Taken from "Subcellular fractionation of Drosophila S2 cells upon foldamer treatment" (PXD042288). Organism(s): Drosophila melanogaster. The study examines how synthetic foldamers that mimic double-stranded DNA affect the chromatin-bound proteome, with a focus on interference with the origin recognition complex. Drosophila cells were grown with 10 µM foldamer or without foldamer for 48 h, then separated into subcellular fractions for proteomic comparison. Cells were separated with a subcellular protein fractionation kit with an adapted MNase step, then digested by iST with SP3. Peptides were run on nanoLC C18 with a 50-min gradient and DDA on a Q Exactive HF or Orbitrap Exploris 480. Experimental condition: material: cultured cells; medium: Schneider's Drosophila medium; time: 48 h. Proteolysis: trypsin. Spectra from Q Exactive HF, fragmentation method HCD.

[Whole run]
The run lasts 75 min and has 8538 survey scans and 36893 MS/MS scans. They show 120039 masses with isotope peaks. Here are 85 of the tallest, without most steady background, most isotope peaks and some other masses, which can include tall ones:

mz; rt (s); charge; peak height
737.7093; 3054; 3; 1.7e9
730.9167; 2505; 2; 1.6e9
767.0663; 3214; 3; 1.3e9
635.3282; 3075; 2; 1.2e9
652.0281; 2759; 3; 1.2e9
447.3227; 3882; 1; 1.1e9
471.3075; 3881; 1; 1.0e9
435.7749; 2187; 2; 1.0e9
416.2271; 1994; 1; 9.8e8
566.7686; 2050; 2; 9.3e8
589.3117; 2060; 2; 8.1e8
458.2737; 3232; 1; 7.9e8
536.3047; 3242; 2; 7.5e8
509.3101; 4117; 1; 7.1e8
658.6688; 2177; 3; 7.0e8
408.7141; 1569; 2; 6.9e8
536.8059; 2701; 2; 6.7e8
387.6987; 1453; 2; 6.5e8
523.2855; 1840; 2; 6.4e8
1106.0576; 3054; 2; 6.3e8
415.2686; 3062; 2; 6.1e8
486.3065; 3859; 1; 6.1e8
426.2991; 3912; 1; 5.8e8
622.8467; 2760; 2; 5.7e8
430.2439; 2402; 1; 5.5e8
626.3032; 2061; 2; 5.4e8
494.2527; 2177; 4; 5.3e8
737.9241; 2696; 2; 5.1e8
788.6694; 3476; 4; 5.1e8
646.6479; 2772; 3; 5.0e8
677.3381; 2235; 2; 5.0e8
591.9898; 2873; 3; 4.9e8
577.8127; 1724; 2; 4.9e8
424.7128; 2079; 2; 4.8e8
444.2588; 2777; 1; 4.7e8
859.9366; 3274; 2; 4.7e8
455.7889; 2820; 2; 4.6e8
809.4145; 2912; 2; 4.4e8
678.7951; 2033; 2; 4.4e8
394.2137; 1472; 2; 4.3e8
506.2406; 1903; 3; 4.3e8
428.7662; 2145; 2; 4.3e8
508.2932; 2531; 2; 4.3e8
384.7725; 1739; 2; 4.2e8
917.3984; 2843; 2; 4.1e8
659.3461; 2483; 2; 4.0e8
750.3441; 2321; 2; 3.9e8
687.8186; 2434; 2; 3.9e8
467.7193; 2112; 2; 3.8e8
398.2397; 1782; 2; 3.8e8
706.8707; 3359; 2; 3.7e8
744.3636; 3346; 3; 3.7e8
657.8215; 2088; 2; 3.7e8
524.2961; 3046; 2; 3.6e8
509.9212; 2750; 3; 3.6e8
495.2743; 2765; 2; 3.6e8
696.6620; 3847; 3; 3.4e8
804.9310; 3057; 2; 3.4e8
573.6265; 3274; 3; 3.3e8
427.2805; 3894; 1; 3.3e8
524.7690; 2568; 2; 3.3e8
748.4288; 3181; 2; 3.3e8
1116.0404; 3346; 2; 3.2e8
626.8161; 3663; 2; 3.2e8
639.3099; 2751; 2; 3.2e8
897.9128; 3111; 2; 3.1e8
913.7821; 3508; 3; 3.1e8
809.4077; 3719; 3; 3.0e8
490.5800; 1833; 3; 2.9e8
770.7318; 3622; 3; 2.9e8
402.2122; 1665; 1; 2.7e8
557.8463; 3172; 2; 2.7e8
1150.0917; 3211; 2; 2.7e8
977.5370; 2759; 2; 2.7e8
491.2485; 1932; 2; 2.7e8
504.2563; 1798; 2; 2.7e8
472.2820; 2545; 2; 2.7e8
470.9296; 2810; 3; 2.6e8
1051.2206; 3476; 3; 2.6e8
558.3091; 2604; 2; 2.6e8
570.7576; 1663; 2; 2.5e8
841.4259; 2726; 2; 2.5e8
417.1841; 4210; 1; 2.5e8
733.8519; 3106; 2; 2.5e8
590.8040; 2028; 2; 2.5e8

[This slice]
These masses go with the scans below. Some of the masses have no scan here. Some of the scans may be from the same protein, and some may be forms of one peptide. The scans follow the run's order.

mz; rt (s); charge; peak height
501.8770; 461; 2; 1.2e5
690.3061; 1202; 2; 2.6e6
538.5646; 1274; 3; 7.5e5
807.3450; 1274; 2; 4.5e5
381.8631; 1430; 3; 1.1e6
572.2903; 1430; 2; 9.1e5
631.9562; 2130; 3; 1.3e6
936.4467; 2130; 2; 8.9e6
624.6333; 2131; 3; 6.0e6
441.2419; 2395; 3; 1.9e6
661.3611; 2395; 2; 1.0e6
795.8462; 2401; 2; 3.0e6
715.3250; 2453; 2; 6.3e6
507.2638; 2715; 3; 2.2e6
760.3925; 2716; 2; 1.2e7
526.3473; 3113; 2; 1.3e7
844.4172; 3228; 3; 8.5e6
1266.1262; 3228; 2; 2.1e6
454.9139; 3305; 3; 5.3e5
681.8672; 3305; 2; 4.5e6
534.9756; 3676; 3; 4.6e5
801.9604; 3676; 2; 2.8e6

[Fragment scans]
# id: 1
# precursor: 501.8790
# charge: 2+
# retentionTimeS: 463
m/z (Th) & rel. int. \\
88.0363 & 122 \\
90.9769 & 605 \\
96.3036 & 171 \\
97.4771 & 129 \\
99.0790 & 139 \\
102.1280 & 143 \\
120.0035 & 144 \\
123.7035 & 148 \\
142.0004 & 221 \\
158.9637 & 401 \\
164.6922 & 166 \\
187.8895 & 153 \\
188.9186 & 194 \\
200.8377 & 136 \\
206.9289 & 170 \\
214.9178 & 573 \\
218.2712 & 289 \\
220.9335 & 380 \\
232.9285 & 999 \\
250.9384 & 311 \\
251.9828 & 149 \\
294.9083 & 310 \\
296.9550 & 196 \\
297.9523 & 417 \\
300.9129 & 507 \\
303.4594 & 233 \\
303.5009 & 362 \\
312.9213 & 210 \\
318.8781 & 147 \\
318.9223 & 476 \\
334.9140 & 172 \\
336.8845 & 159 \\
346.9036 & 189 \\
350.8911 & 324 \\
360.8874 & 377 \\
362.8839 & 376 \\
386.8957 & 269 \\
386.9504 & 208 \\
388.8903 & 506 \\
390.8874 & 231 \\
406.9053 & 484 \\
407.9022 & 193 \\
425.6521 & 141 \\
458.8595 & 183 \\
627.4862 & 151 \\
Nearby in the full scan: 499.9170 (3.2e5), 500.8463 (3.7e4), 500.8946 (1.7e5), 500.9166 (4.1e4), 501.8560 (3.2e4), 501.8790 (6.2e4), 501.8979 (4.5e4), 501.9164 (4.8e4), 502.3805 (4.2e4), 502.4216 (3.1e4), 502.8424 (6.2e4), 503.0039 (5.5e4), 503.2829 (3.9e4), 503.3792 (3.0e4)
Matches: no peptide assigned

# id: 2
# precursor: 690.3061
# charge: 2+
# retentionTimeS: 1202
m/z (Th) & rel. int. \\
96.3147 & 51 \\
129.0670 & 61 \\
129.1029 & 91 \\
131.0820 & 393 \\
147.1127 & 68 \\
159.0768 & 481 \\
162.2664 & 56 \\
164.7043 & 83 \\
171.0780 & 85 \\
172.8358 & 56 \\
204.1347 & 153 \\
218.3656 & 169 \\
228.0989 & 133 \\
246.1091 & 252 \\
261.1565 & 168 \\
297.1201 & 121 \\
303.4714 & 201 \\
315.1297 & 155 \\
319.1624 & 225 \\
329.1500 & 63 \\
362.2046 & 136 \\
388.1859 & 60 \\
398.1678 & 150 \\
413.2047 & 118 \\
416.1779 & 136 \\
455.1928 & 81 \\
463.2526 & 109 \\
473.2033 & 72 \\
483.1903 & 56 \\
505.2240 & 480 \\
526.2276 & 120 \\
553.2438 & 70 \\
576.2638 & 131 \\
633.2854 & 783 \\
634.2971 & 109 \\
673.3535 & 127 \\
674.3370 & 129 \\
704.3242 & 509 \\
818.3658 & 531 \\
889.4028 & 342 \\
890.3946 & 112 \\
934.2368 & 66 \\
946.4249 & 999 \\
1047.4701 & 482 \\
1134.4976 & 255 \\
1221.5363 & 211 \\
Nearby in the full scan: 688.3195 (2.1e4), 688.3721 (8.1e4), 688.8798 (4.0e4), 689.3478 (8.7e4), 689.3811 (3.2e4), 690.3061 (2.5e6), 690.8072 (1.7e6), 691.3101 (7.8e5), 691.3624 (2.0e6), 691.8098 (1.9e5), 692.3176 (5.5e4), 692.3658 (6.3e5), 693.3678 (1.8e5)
Matches:
1. SASSTGANAGAGEDGK [very high, 99%]
Fragment annotation: 129.0670: GA internal, 129.1029: y1-H2O, 131.0820: a2, 147.1127: y1, 159.0768: b2, 204.1347: y2, 228.0989: b3-H2O, 246.1091: b3, 315.1297: b4-H2O, 319.1624: y3, 416.1779: b5-H2O, 473.2033: b6-H2O, 505.2240: y5, 576.2638: y6, 633.2854: y7, 704.3242: y8, 818.3658: y9, 889.4028: y10, 946.4249: y11, 1047.4701: y12, 1134.4976: y13, 1221.5363: y14

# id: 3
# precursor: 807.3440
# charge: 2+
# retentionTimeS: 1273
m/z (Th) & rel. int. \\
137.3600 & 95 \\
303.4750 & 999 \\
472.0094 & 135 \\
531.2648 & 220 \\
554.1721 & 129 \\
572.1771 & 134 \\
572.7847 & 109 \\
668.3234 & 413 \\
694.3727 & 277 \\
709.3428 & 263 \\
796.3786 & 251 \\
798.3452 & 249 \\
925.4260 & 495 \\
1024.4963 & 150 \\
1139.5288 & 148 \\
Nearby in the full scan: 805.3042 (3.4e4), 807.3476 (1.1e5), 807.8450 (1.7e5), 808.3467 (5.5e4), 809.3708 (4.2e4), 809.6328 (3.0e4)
Matches:
1. EEDTDVEQHQNNR [very high, 99%]
Fragment annotation: 531.2648: y4, 668.3234: y5, 796.3786: y6, 798.3452: prec-H2O++, 925.4260: y7, 1024.4963: y8, 1139.5288: y9

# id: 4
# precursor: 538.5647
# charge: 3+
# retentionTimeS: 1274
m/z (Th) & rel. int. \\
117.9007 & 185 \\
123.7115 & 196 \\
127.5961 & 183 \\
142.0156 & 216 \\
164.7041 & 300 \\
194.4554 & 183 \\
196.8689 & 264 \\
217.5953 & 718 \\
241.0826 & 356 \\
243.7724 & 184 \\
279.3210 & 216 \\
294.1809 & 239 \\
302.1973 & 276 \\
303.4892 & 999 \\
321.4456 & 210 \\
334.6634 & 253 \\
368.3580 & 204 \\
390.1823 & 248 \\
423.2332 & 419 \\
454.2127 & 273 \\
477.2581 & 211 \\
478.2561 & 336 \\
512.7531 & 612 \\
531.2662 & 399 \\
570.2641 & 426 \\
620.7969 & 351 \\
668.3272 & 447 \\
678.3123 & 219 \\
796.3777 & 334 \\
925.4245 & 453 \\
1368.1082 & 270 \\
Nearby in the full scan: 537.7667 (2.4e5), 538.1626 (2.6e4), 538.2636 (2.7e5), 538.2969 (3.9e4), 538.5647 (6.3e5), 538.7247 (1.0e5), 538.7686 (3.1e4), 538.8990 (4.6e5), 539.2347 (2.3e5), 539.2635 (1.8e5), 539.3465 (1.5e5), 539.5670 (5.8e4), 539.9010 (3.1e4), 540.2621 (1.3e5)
The same neutral mass as scan 3, in a different charge state and at about the same time. Shared peaks include scan 3's y4, y5, y6 and y7.
Matches:
1. EEDTDVEQHQNNR [very high, 99%]
Fragment annotation: 241.0826: b2-H2O, 334.6634: y5++, 390.1823: y6-NH3++, 454.2127: y7-H2O++, 512.7531: y8++, 531.2662: y4, 570.2641: y9++, 620.7969: y10++, 668.3272: y5, 678.3123: y11++, 796.3777: y6, 925.4245: y7

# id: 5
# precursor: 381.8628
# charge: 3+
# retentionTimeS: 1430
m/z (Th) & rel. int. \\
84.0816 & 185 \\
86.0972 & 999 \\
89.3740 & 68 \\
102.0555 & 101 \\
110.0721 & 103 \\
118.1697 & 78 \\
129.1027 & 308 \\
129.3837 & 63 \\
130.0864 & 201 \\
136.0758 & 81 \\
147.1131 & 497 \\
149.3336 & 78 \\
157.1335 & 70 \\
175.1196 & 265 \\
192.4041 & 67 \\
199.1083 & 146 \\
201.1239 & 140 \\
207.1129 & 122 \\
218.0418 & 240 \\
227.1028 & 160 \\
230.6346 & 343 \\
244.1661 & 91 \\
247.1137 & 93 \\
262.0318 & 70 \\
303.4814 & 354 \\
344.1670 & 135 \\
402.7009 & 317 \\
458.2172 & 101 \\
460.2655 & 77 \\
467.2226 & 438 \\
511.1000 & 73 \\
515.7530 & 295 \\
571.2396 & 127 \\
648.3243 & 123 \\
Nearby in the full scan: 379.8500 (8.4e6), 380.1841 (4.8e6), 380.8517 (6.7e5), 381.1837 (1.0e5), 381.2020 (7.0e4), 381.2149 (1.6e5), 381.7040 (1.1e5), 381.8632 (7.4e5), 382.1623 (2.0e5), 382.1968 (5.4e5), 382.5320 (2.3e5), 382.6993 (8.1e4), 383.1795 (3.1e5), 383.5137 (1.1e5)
Matches:
1. LPEAGTDERR [very high, 98%]
Fragment annotation: 86.0972: imm. L/I, 102.0555: imm. E, 175.1196: y1, 199.1083: PE-CO internal, 227.1028: PE internal, 230.6346: y3++, 344.1670: y9+++, 402.7009: y7++, 458.2172: y8-H2O++, 460.2655: y3, 467.2226: y8++, 515.7530: y9++, 571.2396: PEAGTD internal

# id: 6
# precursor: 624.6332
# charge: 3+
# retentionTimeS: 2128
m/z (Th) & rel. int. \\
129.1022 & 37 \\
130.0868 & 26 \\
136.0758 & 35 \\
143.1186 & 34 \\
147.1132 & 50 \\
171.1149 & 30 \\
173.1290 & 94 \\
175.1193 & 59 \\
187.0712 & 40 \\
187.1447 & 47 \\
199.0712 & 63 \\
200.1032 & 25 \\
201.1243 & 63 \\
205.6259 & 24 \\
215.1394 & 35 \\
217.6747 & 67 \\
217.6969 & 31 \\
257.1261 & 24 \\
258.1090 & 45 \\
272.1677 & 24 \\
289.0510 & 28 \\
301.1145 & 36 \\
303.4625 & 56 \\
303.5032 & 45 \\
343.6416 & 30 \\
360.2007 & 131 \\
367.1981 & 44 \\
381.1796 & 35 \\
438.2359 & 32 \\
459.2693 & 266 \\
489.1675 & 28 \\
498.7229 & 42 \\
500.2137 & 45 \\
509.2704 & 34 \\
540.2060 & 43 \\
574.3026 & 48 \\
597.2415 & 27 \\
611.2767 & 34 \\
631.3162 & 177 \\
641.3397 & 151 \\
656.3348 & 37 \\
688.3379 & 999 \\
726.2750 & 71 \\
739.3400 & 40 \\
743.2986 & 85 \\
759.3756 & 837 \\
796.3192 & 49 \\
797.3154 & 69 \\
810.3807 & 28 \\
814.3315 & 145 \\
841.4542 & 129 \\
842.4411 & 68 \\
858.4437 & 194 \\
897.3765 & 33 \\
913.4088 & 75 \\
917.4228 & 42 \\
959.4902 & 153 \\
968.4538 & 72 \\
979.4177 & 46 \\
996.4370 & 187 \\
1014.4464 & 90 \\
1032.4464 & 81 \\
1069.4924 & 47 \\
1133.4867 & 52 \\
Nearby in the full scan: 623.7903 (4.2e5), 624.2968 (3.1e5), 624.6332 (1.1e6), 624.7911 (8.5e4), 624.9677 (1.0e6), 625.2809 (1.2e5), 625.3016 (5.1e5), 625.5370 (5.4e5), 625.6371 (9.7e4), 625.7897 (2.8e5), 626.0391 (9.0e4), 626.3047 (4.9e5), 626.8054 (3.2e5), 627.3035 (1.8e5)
Matches:
1. ADAQNGGEAVTVAGGDVGGAR [very high, 99%]
Fragment annotation: 143.1186: AV-CO internal, 171.1149: AV internal, 173.1290: VT-CO internal, 175.1193: y1, 187.0712: b2, 200.1032: AQ internal, 201.1243: VT internal, 258.1090: b3, 301.1145: AGGD internal, 360.2007: y4, 459.2693: y5, 500.2137: b5, 540.2060: b6-NH3, 574.3026: y6, 631.3162: y7, 688.3379: y8, 726.2750: b8-NH3, 743.2986: b8, 759.3756: y9, 796.3192: b9-H2O, 797.3154: b9-NH3, 814.3315: b9, 858.4437: y10, 913.4088: b10, 959.4902: y11, 996.4370: b11-H2O, 1014.4464: b11

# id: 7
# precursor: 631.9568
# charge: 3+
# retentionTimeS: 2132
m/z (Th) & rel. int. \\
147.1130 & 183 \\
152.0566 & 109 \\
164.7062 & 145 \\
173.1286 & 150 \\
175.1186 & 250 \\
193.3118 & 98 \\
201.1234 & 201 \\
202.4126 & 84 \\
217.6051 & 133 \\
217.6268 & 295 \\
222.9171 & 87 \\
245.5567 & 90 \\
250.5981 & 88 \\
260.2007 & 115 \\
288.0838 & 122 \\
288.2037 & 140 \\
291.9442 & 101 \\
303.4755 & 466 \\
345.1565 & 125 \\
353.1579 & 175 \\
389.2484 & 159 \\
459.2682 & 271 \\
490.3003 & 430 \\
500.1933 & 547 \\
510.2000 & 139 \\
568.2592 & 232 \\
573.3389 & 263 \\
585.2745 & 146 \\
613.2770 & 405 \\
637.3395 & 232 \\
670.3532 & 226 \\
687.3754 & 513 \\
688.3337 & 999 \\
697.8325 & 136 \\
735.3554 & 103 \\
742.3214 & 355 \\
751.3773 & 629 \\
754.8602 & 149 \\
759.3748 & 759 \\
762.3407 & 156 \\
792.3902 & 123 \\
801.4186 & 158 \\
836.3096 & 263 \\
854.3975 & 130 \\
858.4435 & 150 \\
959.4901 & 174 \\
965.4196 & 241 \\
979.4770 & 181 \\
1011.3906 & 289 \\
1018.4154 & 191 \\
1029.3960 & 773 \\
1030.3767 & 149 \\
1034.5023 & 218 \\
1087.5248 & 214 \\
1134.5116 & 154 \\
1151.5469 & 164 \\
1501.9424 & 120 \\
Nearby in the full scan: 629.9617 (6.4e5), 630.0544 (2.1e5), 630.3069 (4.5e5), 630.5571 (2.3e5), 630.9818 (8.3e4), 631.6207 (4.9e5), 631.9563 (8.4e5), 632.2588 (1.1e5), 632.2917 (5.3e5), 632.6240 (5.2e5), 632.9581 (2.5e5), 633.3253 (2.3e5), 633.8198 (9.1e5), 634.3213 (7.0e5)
Compared with scan 6, this peptide measures about 21.97 Da heavier. The peaks in common include scan 6's y1, y5, y8, y9, y10 and y11. Shifted by that mass: scan 6's b9 to 836.3096.
Matches:
1. ADAQNGGEAVTVAGGDVGGAR with a sodium ion in place of a proton (+21.982 Da) (unlocalised) [high, 90%]
Fragment annotation: 175.1186: y1, 459.2682: y5, 688.3337: y8, 697.8325: y16++, 754.8602: y17++, 759.3748: y9, 836.3096: b9, 854.3975: y19++, 858.4435: y10, 959.4901: y11, 1018.4154: b11-H2O

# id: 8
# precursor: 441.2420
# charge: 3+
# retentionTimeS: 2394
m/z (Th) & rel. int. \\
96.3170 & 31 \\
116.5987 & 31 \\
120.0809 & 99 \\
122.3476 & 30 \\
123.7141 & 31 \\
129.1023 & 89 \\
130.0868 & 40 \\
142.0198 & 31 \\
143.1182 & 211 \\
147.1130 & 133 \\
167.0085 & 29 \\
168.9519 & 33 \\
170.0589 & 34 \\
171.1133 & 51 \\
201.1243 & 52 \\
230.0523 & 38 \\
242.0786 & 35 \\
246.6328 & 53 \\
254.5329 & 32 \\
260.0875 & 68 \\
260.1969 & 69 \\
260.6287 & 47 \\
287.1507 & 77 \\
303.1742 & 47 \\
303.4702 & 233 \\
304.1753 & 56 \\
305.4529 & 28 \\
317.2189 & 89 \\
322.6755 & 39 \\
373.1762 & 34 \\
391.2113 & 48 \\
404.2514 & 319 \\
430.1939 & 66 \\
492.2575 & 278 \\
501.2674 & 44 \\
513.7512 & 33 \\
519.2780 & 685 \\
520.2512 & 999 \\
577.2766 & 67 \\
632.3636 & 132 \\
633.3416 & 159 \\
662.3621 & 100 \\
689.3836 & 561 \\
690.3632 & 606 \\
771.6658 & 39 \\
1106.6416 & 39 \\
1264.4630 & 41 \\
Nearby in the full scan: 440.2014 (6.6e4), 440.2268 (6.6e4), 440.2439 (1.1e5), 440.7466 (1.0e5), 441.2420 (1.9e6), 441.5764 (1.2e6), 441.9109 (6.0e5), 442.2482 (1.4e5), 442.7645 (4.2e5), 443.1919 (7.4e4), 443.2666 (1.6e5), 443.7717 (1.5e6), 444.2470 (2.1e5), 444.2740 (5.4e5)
Matches:
1. FRSEIGLDSGLK [very high, 99%]
Fragment annotation: 120.0809: imm. F, 129.1023: y1-H2O, 130.0868: y1-NH3, 143.1182: IG-CO internal, 147.1130: y1, 171.1133: IG internal, 242.0786: DSG-H2O internal, 260.0875: DSG internal, 260.1969: y2, 260.6287: b4++, 287.1507: b2-NH3, 304.1753: b2, 317.2189: y3, 391.2113: b3, 404.2514: y4, 492.2575: a4, 501.2674: y5-H2O, 519.2780: y5, 520.2512: b4, 632.3636: y6, 633.3416: b5, 662.3621: a6, 689.3836: y7, 690.3632: b6

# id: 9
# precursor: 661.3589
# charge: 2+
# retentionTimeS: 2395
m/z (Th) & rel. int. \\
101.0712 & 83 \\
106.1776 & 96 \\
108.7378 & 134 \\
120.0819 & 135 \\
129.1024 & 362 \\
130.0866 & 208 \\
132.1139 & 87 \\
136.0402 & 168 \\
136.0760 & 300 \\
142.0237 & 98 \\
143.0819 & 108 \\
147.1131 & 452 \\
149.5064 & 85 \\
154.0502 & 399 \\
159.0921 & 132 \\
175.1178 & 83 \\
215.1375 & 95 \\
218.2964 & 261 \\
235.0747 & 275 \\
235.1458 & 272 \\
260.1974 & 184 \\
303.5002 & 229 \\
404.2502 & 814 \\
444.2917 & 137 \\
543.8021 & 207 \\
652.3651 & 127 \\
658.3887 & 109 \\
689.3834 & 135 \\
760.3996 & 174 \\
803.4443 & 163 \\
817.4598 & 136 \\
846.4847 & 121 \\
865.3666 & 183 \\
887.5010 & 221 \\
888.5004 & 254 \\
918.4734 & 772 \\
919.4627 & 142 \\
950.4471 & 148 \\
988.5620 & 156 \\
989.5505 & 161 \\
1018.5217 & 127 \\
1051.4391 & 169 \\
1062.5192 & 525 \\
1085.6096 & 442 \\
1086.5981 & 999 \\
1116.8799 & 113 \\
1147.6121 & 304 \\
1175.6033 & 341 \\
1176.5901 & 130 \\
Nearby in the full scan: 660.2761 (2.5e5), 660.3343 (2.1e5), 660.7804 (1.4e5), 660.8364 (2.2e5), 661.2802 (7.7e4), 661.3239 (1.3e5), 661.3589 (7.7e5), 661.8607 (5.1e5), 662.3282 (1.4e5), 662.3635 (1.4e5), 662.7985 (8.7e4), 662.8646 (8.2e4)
Same neutral mass as scan 8, in a different charge state and at about the same time. Shared peaks include that scan's y1, y2, y4 and y7.
Matches:
1. FRSEIGLDSGLK [very high, 99%]
Fragment annotation: 120.0819: imm. F, 129.1024: y1-H2O, 130.0866: y1-NH3, 147.1131: y1, 260.1974: y2, 404.2502: y4, 652.3651: prec-H2O++, 689.3834: y7, 803.4443: b7, 918.4734: b8, 1062.5192: b10, 1147.6121: a11, 1175.6033: b11

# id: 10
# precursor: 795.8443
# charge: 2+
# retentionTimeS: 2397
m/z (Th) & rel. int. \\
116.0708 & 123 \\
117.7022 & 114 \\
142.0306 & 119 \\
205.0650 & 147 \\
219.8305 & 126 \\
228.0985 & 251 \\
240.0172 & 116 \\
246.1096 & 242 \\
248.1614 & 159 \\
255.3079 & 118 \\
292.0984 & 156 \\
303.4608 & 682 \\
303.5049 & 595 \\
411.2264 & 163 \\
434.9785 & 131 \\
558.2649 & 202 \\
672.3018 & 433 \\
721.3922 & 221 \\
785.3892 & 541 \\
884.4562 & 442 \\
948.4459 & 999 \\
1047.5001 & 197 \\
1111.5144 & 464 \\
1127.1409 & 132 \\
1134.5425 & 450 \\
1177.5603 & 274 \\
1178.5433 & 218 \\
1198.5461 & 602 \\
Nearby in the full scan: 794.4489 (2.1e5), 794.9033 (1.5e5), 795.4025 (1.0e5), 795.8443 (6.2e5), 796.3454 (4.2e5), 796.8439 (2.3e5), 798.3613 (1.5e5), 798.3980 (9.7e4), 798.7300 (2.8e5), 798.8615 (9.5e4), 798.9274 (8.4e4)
Matches:
1. STGM[Oxidation]SYYLNM[Oxidation]YTK [very high, 99%]
Fragment annotation: 205.0650: GM[Oxidation] internal, 228.0985: b3-H2O, 246.1096: b3, 248.1614: y2, 292.0984: GM[Oxidation]S internal, 411.2264: y3, 558.2649: y4, 672.3018: y5, 721.3922: y6-CH4SO, 785.3892: y6, 884.4562: y7-CH4SO, 948.4459: y7, 1111.5144: y8, 1198.5461: y9

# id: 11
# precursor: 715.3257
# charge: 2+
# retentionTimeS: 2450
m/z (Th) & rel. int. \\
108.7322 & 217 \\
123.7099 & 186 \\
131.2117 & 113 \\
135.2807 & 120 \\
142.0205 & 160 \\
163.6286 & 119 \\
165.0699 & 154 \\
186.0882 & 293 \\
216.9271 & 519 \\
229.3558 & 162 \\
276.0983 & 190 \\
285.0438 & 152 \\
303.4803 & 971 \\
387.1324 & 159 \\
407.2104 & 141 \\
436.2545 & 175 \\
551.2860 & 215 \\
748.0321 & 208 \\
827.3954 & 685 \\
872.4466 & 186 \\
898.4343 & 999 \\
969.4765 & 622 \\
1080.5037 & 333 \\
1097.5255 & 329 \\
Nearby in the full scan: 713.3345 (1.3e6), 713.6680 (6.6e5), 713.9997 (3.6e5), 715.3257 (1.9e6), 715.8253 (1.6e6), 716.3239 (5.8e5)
Matches:
1. GQM[Oxidation]QAAFEDAAFK [very high, 99%]
Fragment annotation: 186.0882: b2, 436.2545: y4, 551.2860: y5, 827.3954: y7, 898.4343: y8, 969.4765: y9, 1080.5037: y10-NH3, 1097.5255: y10

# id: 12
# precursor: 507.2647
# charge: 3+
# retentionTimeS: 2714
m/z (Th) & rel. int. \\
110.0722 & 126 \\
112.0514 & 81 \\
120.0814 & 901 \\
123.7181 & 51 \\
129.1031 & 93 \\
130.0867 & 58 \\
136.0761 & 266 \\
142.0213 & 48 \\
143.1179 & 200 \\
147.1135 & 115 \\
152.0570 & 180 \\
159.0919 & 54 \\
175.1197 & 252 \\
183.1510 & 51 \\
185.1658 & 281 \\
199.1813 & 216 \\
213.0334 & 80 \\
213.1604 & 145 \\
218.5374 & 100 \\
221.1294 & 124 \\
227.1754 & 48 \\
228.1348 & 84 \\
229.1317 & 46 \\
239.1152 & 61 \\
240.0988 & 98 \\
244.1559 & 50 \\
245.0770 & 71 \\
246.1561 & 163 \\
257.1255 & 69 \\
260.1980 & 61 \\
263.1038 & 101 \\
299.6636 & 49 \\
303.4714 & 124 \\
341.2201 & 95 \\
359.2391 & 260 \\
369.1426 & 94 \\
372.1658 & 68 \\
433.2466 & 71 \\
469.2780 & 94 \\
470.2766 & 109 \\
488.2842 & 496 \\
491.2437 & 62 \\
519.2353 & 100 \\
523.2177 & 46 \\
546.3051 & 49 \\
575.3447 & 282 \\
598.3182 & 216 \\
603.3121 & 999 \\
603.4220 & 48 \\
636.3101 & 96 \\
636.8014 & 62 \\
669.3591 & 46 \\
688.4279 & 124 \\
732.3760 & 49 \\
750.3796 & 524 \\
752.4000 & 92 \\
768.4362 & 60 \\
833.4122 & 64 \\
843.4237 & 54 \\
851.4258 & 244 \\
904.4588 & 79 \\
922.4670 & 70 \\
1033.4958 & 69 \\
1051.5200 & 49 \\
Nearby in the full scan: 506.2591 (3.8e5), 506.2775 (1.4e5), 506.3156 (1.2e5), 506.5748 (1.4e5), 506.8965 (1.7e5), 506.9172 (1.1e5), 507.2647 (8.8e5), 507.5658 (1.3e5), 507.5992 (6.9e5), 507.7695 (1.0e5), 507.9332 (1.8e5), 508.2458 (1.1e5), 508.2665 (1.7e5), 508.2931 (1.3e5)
Matches:
1. IVQQEATFDELAR [very high, 99%]
Fragment annotation: 120.0814: imm. F, 175.1197: y1, 185.1658: a2, 213.1604: b2, 228.1348: VQ internal, 229.1317: y2-NH3, 245.0770: DE internal, 246.1561: y2, 257.1255: QQ internal, 263.1038: FD internal, 341.2201: b3, 359.2391: y3, 469.2780: b4, 470.2766: y4-H2O, 488.2842: y4, 598.3182: b5, 603.3121: y5, 669.3591: b6, 732.3760: y6-H2O, 750.3796: y6, 752.4000: b7-H2O, 833.4122: y7-H2O, 851.4258: y7, 904.4588: y8-H2O, 922.4670: y8, 1033.4958: y9-H2O

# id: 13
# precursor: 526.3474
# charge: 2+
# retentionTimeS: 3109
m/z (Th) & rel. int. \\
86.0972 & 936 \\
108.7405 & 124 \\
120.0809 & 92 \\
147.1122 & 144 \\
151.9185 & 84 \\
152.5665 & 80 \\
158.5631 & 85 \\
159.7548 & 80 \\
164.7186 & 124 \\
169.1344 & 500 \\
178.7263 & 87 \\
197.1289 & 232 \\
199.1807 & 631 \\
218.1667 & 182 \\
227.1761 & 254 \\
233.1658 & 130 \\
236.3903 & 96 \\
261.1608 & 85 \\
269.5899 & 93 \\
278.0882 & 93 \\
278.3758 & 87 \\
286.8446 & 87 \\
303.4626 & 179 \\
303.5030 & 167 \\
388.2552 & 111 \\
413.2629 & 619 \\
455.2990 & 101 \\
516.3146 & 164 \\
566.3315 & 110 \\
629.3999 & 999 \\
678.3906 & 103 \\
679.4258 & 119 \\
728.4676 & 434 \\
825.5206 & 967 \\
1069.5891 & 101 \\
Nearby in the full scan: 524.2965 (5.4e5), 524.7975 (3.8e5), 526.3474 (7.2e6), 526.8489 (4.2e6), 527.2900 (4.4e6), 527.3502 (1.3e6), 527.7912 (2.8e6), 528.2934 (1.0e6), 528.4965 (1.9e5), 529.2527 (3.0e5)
Matches:
1. ILPVLQQLK [very high, 99%]
Fragment annotation: 86.0972: imm. L/I, 147.1122: y1, 169.1344: PV-CO internal, 197.1289: PV internal, 199.1807: a2, 227.1761: b2, 388.2552: y3, 413.2629: y7++, 516.3146: y4, 566.3315: PVLQQ internal, 629.3999: y5, 728.4676: y6, 825.5206: y7

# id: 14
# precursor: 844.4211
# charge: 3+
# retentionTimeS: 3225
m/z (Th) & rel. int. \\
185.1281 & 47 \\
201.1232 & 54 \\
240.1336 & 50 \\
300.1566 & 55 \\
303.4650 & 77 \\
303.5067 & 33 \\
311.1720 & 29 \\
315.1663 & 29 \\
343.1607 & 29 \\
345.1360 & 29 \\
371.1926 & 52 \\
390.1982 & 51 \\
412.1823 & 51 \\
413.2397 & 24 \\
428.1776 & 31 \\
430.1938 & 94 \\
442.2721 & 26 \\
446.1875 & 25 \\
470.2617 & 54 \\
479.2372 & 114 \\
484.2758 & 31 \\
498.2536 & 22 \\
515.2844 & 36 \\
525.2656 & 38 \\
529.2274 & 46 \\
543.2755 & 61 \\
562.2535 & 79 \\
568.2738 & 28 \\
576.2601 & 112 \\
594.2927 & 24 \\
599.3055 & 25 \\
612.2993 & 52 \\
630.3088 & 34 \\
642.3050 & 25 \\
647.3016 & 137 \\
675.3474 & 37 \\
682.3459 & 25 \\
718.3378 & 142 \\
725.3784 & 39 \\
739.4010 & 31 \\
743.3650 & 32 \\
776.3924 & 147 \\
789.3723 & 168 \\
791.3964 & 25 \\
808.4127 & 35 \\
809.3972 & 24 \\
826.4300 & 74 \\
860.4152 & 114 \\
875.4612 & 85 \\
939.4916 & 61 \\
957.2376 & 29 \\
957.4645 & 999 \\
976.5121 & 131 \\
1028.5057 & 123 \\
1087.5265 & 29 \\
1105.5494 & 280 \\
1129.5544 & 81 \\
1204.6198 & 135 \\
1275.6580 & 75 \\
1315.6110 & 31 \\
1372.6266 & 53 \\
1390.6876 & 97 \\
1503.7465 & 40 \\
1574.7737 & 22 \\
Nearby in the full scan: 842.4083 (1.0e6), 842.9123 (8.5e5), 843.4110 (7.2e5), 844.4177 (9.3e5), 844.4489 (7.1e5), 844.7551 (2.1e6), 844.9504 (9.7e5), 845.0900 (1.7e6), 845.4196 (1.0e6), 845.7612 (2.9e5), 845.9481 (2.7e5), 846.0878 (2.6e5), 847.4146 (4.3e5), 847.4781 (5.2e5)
Matches:
1. SLNDLSLTITTGGETAPAAAAGEGGEK [very high, 99%]
Fragment annotation: 201.1232: b2, 240.1336: APA internal, 311.1720: APAA internal, 315.1663: b3, 343.1607: LND internal, 390.1982: y4, 412.1823: b4-H2O, 430.1938: b4, 479.2372: y11++, 515.2844: a5, 525.2656: b5-H2O, 543.2755: b5, 576.2601: y6, 612.2993: b6-H2O, 630.3088: b6, 647.3016: y7, 718.3378: y8, 725.3784: b7-H2O, 789.3723: y9, 826.4300: b8-H2O, 860.4152: y10, 957.4645: y11, 1028.5057: y12, 1129.5544: y13, 1315.6110: y15, 1372.6266: y16, 1503.7465: b15, 1574.7737: b16

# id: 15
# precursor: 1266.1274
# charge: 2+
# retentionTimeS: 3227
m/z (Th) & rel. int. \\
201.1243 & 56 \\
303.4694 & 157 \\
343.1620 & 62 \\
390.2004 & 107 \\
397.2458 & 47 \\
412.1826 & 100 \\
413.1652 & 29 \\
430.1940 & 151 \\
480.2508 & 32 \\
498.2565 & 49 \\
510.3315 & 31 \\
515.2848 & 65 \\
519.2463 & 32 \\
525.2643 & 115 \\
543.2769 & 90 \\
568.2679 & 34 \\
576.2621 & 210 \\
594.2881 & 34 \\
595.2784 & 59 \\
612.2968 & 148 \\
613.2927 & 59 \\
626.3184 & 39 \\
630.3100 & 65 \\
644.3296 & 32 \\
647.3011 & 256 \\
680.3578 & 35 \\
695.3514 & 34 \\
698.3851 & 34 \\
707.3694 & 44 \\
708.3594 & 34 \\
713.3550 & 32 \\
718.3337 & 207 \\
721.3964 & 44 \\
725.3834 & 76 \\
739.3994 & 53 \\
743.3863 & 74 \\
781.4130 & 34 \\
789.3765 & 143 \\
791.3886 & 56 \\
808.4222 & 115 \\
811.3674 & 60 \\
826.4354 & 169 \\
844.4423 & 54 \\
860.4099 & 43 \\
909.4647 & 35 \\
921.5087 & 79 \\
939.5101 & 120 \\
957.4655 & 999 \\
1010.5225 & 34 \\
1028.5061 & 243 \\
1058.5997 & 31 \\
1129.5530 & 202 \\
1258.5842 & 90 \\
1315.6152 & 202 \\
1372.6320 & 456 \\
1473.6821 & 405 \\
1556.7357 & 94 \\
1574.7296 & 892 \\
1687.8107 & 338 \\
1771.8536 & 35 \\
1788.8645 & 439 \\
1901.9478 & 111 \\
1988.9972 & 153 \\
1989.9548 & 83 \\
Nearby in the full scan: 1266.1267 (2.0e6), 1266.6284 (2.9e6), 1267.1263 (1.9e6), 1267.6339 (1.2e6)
The same neutral mass as scan 14, in a different charge state and at about the same time. Recurring here: that scan's y8, y9, y10, y11, y12, y13, y15 and y16.
Matches:
1. SLNDLSLTITTGGETAPAAAAGEGGEK [very high, 99%]
Fragment annotation: 201.1243: b2, 343.1620: LND internal, 390.2004: y4, 412.1826: b4-H2O, 413.1652: b4-NH3, 430.1940: b4, 515.2848: a5, 519.2463: y5, 525.2643: b5-H2O, 543.2769: b5, 576.2621: y6, 612.2968: b6-H2O, 613.2927: b6-NH3, 630.3100: b6, 647.3011: y7, 718.3337: y8, 725.3834: b7-H2O, 743.3863: b7, 789.3765: y9, 826.4354: b8-H2O, 844.4423: b8, 860.4099: y10, 939.5101: b9-H2O, 957.4655: y11, 1028.5061: y12, 1129.5530: y13, 1258.5842: y14, 1315.6152: y15, 1372.6320: y16, 1473.6821: y17, 1556.7357: y18-H2O, 1574.7296: y18, 1687.8107: y19, 1771.8536: y20-NH3, 1788.8645: y20, 1901.9478: y21, 1988.9972: y22

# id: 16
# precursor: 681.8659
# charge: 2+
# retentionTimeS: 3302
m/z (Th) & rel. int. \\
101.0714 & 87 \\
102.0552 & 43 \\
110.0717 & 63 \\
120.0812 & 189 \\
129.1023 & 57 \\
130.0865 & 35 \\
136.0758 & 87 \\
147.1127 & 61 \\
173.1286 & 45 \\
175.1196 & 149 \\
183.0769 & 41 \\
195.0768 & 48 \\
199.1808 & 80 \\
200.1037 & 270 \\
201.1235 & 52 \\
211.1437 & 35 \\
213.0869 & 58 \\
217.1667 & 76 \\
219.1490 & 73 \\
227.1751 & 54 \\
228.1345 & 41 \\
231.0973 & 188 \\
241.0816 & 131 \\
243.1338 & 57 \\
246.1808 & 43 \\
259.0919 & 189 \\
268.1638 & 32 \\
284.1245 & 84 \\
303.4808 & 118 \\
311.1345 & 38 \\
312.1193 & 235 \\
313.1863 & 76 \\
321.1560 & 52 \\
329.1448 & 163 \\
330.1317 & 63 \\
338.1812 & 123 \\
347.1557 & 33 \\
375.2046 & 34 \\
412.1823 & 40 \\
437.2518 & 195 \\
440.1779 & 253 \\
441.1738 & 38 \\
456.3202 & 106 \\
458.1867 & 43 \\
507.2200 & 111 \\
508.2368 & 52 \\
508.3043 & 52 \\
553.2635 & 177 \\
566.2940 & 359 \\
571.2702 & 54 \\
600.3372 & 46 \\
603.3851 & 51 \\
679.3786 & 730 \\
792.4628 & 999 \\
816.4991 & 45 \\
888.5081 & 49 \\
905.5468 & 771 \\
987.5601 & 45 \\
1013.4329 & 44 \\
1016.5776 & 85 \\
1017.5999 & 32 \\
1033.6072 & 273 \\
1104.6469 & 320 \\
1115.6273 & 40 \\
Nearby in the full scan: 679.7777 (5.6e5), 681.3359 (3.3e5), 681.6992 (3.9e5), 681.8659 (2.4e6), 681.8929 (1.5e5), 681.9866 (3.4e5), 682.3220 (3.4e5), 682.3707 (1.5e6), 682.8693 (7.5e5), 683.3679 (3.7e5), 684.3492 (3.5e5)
Matches:
1. EEAQLLLEVYR [very high, 99%]
Fragment annotation: 101.0714: imm. Q, 102.0552: a1, 136.0758: imm. Y, 175.1196: y1, 199.1808: LL-CO internal, 200.1037: AQ internal, 227.1751: LL internal, 231.0973: a2, 241.0816: b2-H2O, 243.1338: LE internal, 259.0919: b2, 311.1345: EAQ-H2O internal, 312.1193: b3-H2O, 313.1863: AQL internal, 321.1560: y2-NH3, 329.1448: EAQ internal, 330.1317: b3, 338.1812: y2, 437.2518: y3, 440.1779: b4-H2O, 458.1867: b4, 508.3043: y8-H2O++, 553.2635: b5-H2O, 566.2940: y4, 571.2702: b5, 679.3786: y5, 792.4628: y6, 905.5468: y7, 1016.5776: y8-NH3, 1033.6072: y8, 1104.6469: y9

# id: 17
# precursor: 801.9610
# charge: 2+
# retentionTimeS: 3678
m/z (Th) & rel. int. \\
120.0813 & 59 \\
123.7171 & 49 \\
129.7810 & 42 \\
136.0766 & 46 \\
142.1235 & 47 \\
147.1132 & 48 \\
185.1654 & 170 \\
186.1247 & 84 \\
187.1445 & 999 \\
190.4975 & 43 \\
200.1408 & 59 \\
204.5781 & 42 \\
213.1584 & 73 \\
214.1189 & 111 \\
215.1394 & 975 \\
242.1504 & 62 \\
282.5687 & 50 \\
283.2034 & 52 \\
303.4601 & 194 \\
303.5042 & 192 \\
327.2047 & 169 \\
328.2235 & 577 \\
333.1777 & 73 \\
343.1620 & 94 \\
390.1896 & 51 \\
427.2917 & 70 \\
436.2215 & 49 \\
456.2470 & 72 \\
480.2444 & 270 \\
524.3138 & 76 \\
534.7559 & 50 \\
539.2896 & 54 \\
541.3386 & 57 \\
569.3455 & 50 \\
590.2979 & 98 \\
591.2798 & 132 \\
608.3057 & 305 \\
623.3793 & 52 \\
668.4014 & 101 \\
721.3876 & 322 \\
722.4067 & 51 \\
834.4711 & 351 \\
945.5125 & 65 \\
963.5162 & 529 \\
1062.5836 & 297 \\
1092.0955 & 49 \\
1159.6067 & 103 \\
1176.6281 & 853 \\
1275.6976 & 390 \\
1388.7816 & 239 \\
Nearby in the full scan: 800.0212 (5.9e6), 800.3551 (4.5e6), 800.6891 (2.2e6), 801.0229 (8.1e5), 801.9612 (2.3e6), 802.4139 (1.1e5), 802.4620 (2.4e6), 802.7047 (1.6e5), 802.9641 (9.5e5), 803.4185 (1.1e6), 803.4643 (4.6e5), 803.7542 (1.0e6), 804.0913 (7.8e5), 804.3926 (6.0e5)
Matches:
1. TILVNVELIQFGEK [very high, 99%]
Fragment annotation: 120.0813: imm. F, 147.1132: y1, 185.1654: LV-CO internal, 186.1247: VN-CO internal, 187.1445: a2, 213.1584: LV internal, 214.1189: VN internal, 215.1394: b2, 242.1504: IQ internal, 327.2047: LVN internal, 328.2235: b3, 333.1777: y3, 343.1620: NVE internal, 427.2917: b4, 456.2470: NVEL internal, 480.2444: y4, 524.3138: b5-NH3, 541.3386: b5, 590.2979: y5-H2O, 591.2798: y5-NH3, 608.3057: y5, 623.3793: b6-NH3, 721.3876: y6, 834.4711: y7, 945.5125: y8-H2O, 963.5162: y8, 1062.5836: y9, 1159.6067: y10-NH3, 1176.6281: y10, 1275.6976: y11, 1388.7816: y12

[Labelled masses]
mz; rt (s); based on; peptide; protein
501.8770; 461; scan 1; unassigned; -
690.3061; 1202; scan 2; SASSTGANAGAGEDGK; lost
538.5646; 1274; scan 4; EEDTDVEQHQNNR; lost
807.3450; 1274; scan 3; EEDTDVEQHQNNR; lost
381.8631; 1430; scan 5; LPEAGTDERR; lost
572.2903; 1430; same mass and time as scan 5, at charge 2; LPEAGTDERR; lost
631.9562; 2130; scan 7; ADAQNGGEAVTVAGGDVGGAR + a sodium ion in place of a proton (+21.982 Da) (site open); lost
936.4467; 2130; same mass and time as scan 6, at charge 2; ADAQNGGEAVTVAGGDVGGAR; lost
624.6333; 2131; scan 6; ADAQNGGEAVTVAGGDVGGAR; lost
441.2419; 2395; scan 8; FRSEIGLDSGLK; lost
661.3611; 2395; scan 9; FRSEIGLDSGLK; lost
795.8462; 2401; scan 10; STGM[Oxidation]SYYLNM[Oxidation]YTK; dod
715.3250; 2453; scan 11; GQM[Oxidation]QAAFEDAAFK; dod
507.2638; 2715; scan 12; IVQQEATFDELAR; dod
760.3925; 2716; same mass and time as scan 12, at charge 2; IVQQEATFDELAR; dod
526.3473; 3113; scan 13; ILPVLQQLK; lost
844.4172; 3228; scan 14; SLNDLSLTITTGGETAPAAAAGEGGEK; lost
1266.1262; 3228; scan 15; SLNDLSLTITTGGETAPAAAAGEGGEK; lost
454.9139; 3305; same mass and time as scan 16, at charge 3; EEAQLLLEVYR; dod
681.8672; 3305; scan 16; EEAQLLLEVYR; dod
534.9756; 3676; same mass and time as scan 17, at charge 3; TILVNVELIQFGEK; lost
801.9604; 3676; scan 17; TILVNVELIQFGEK; lost

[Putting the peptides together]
- Scans 2, 3, 4, 5, 6, 7, 8, 9, 13, 14, 15 and 17: 8 peptides of LD30155p (lost, Q9VN21). These scans cover residues 146-157, 260-268, 282-294, 365-374, 445-471, 485-498 and 500-536 of its 545 residues.
- Scans 10, 11, 12 and 16: 4 peptides of Putative peptidyl-prolyl cis-trans isomerase dodo (dod, P54353). These scans cover residues 18-30, 86-96, 99-111 and 131-143 of its 166 residues.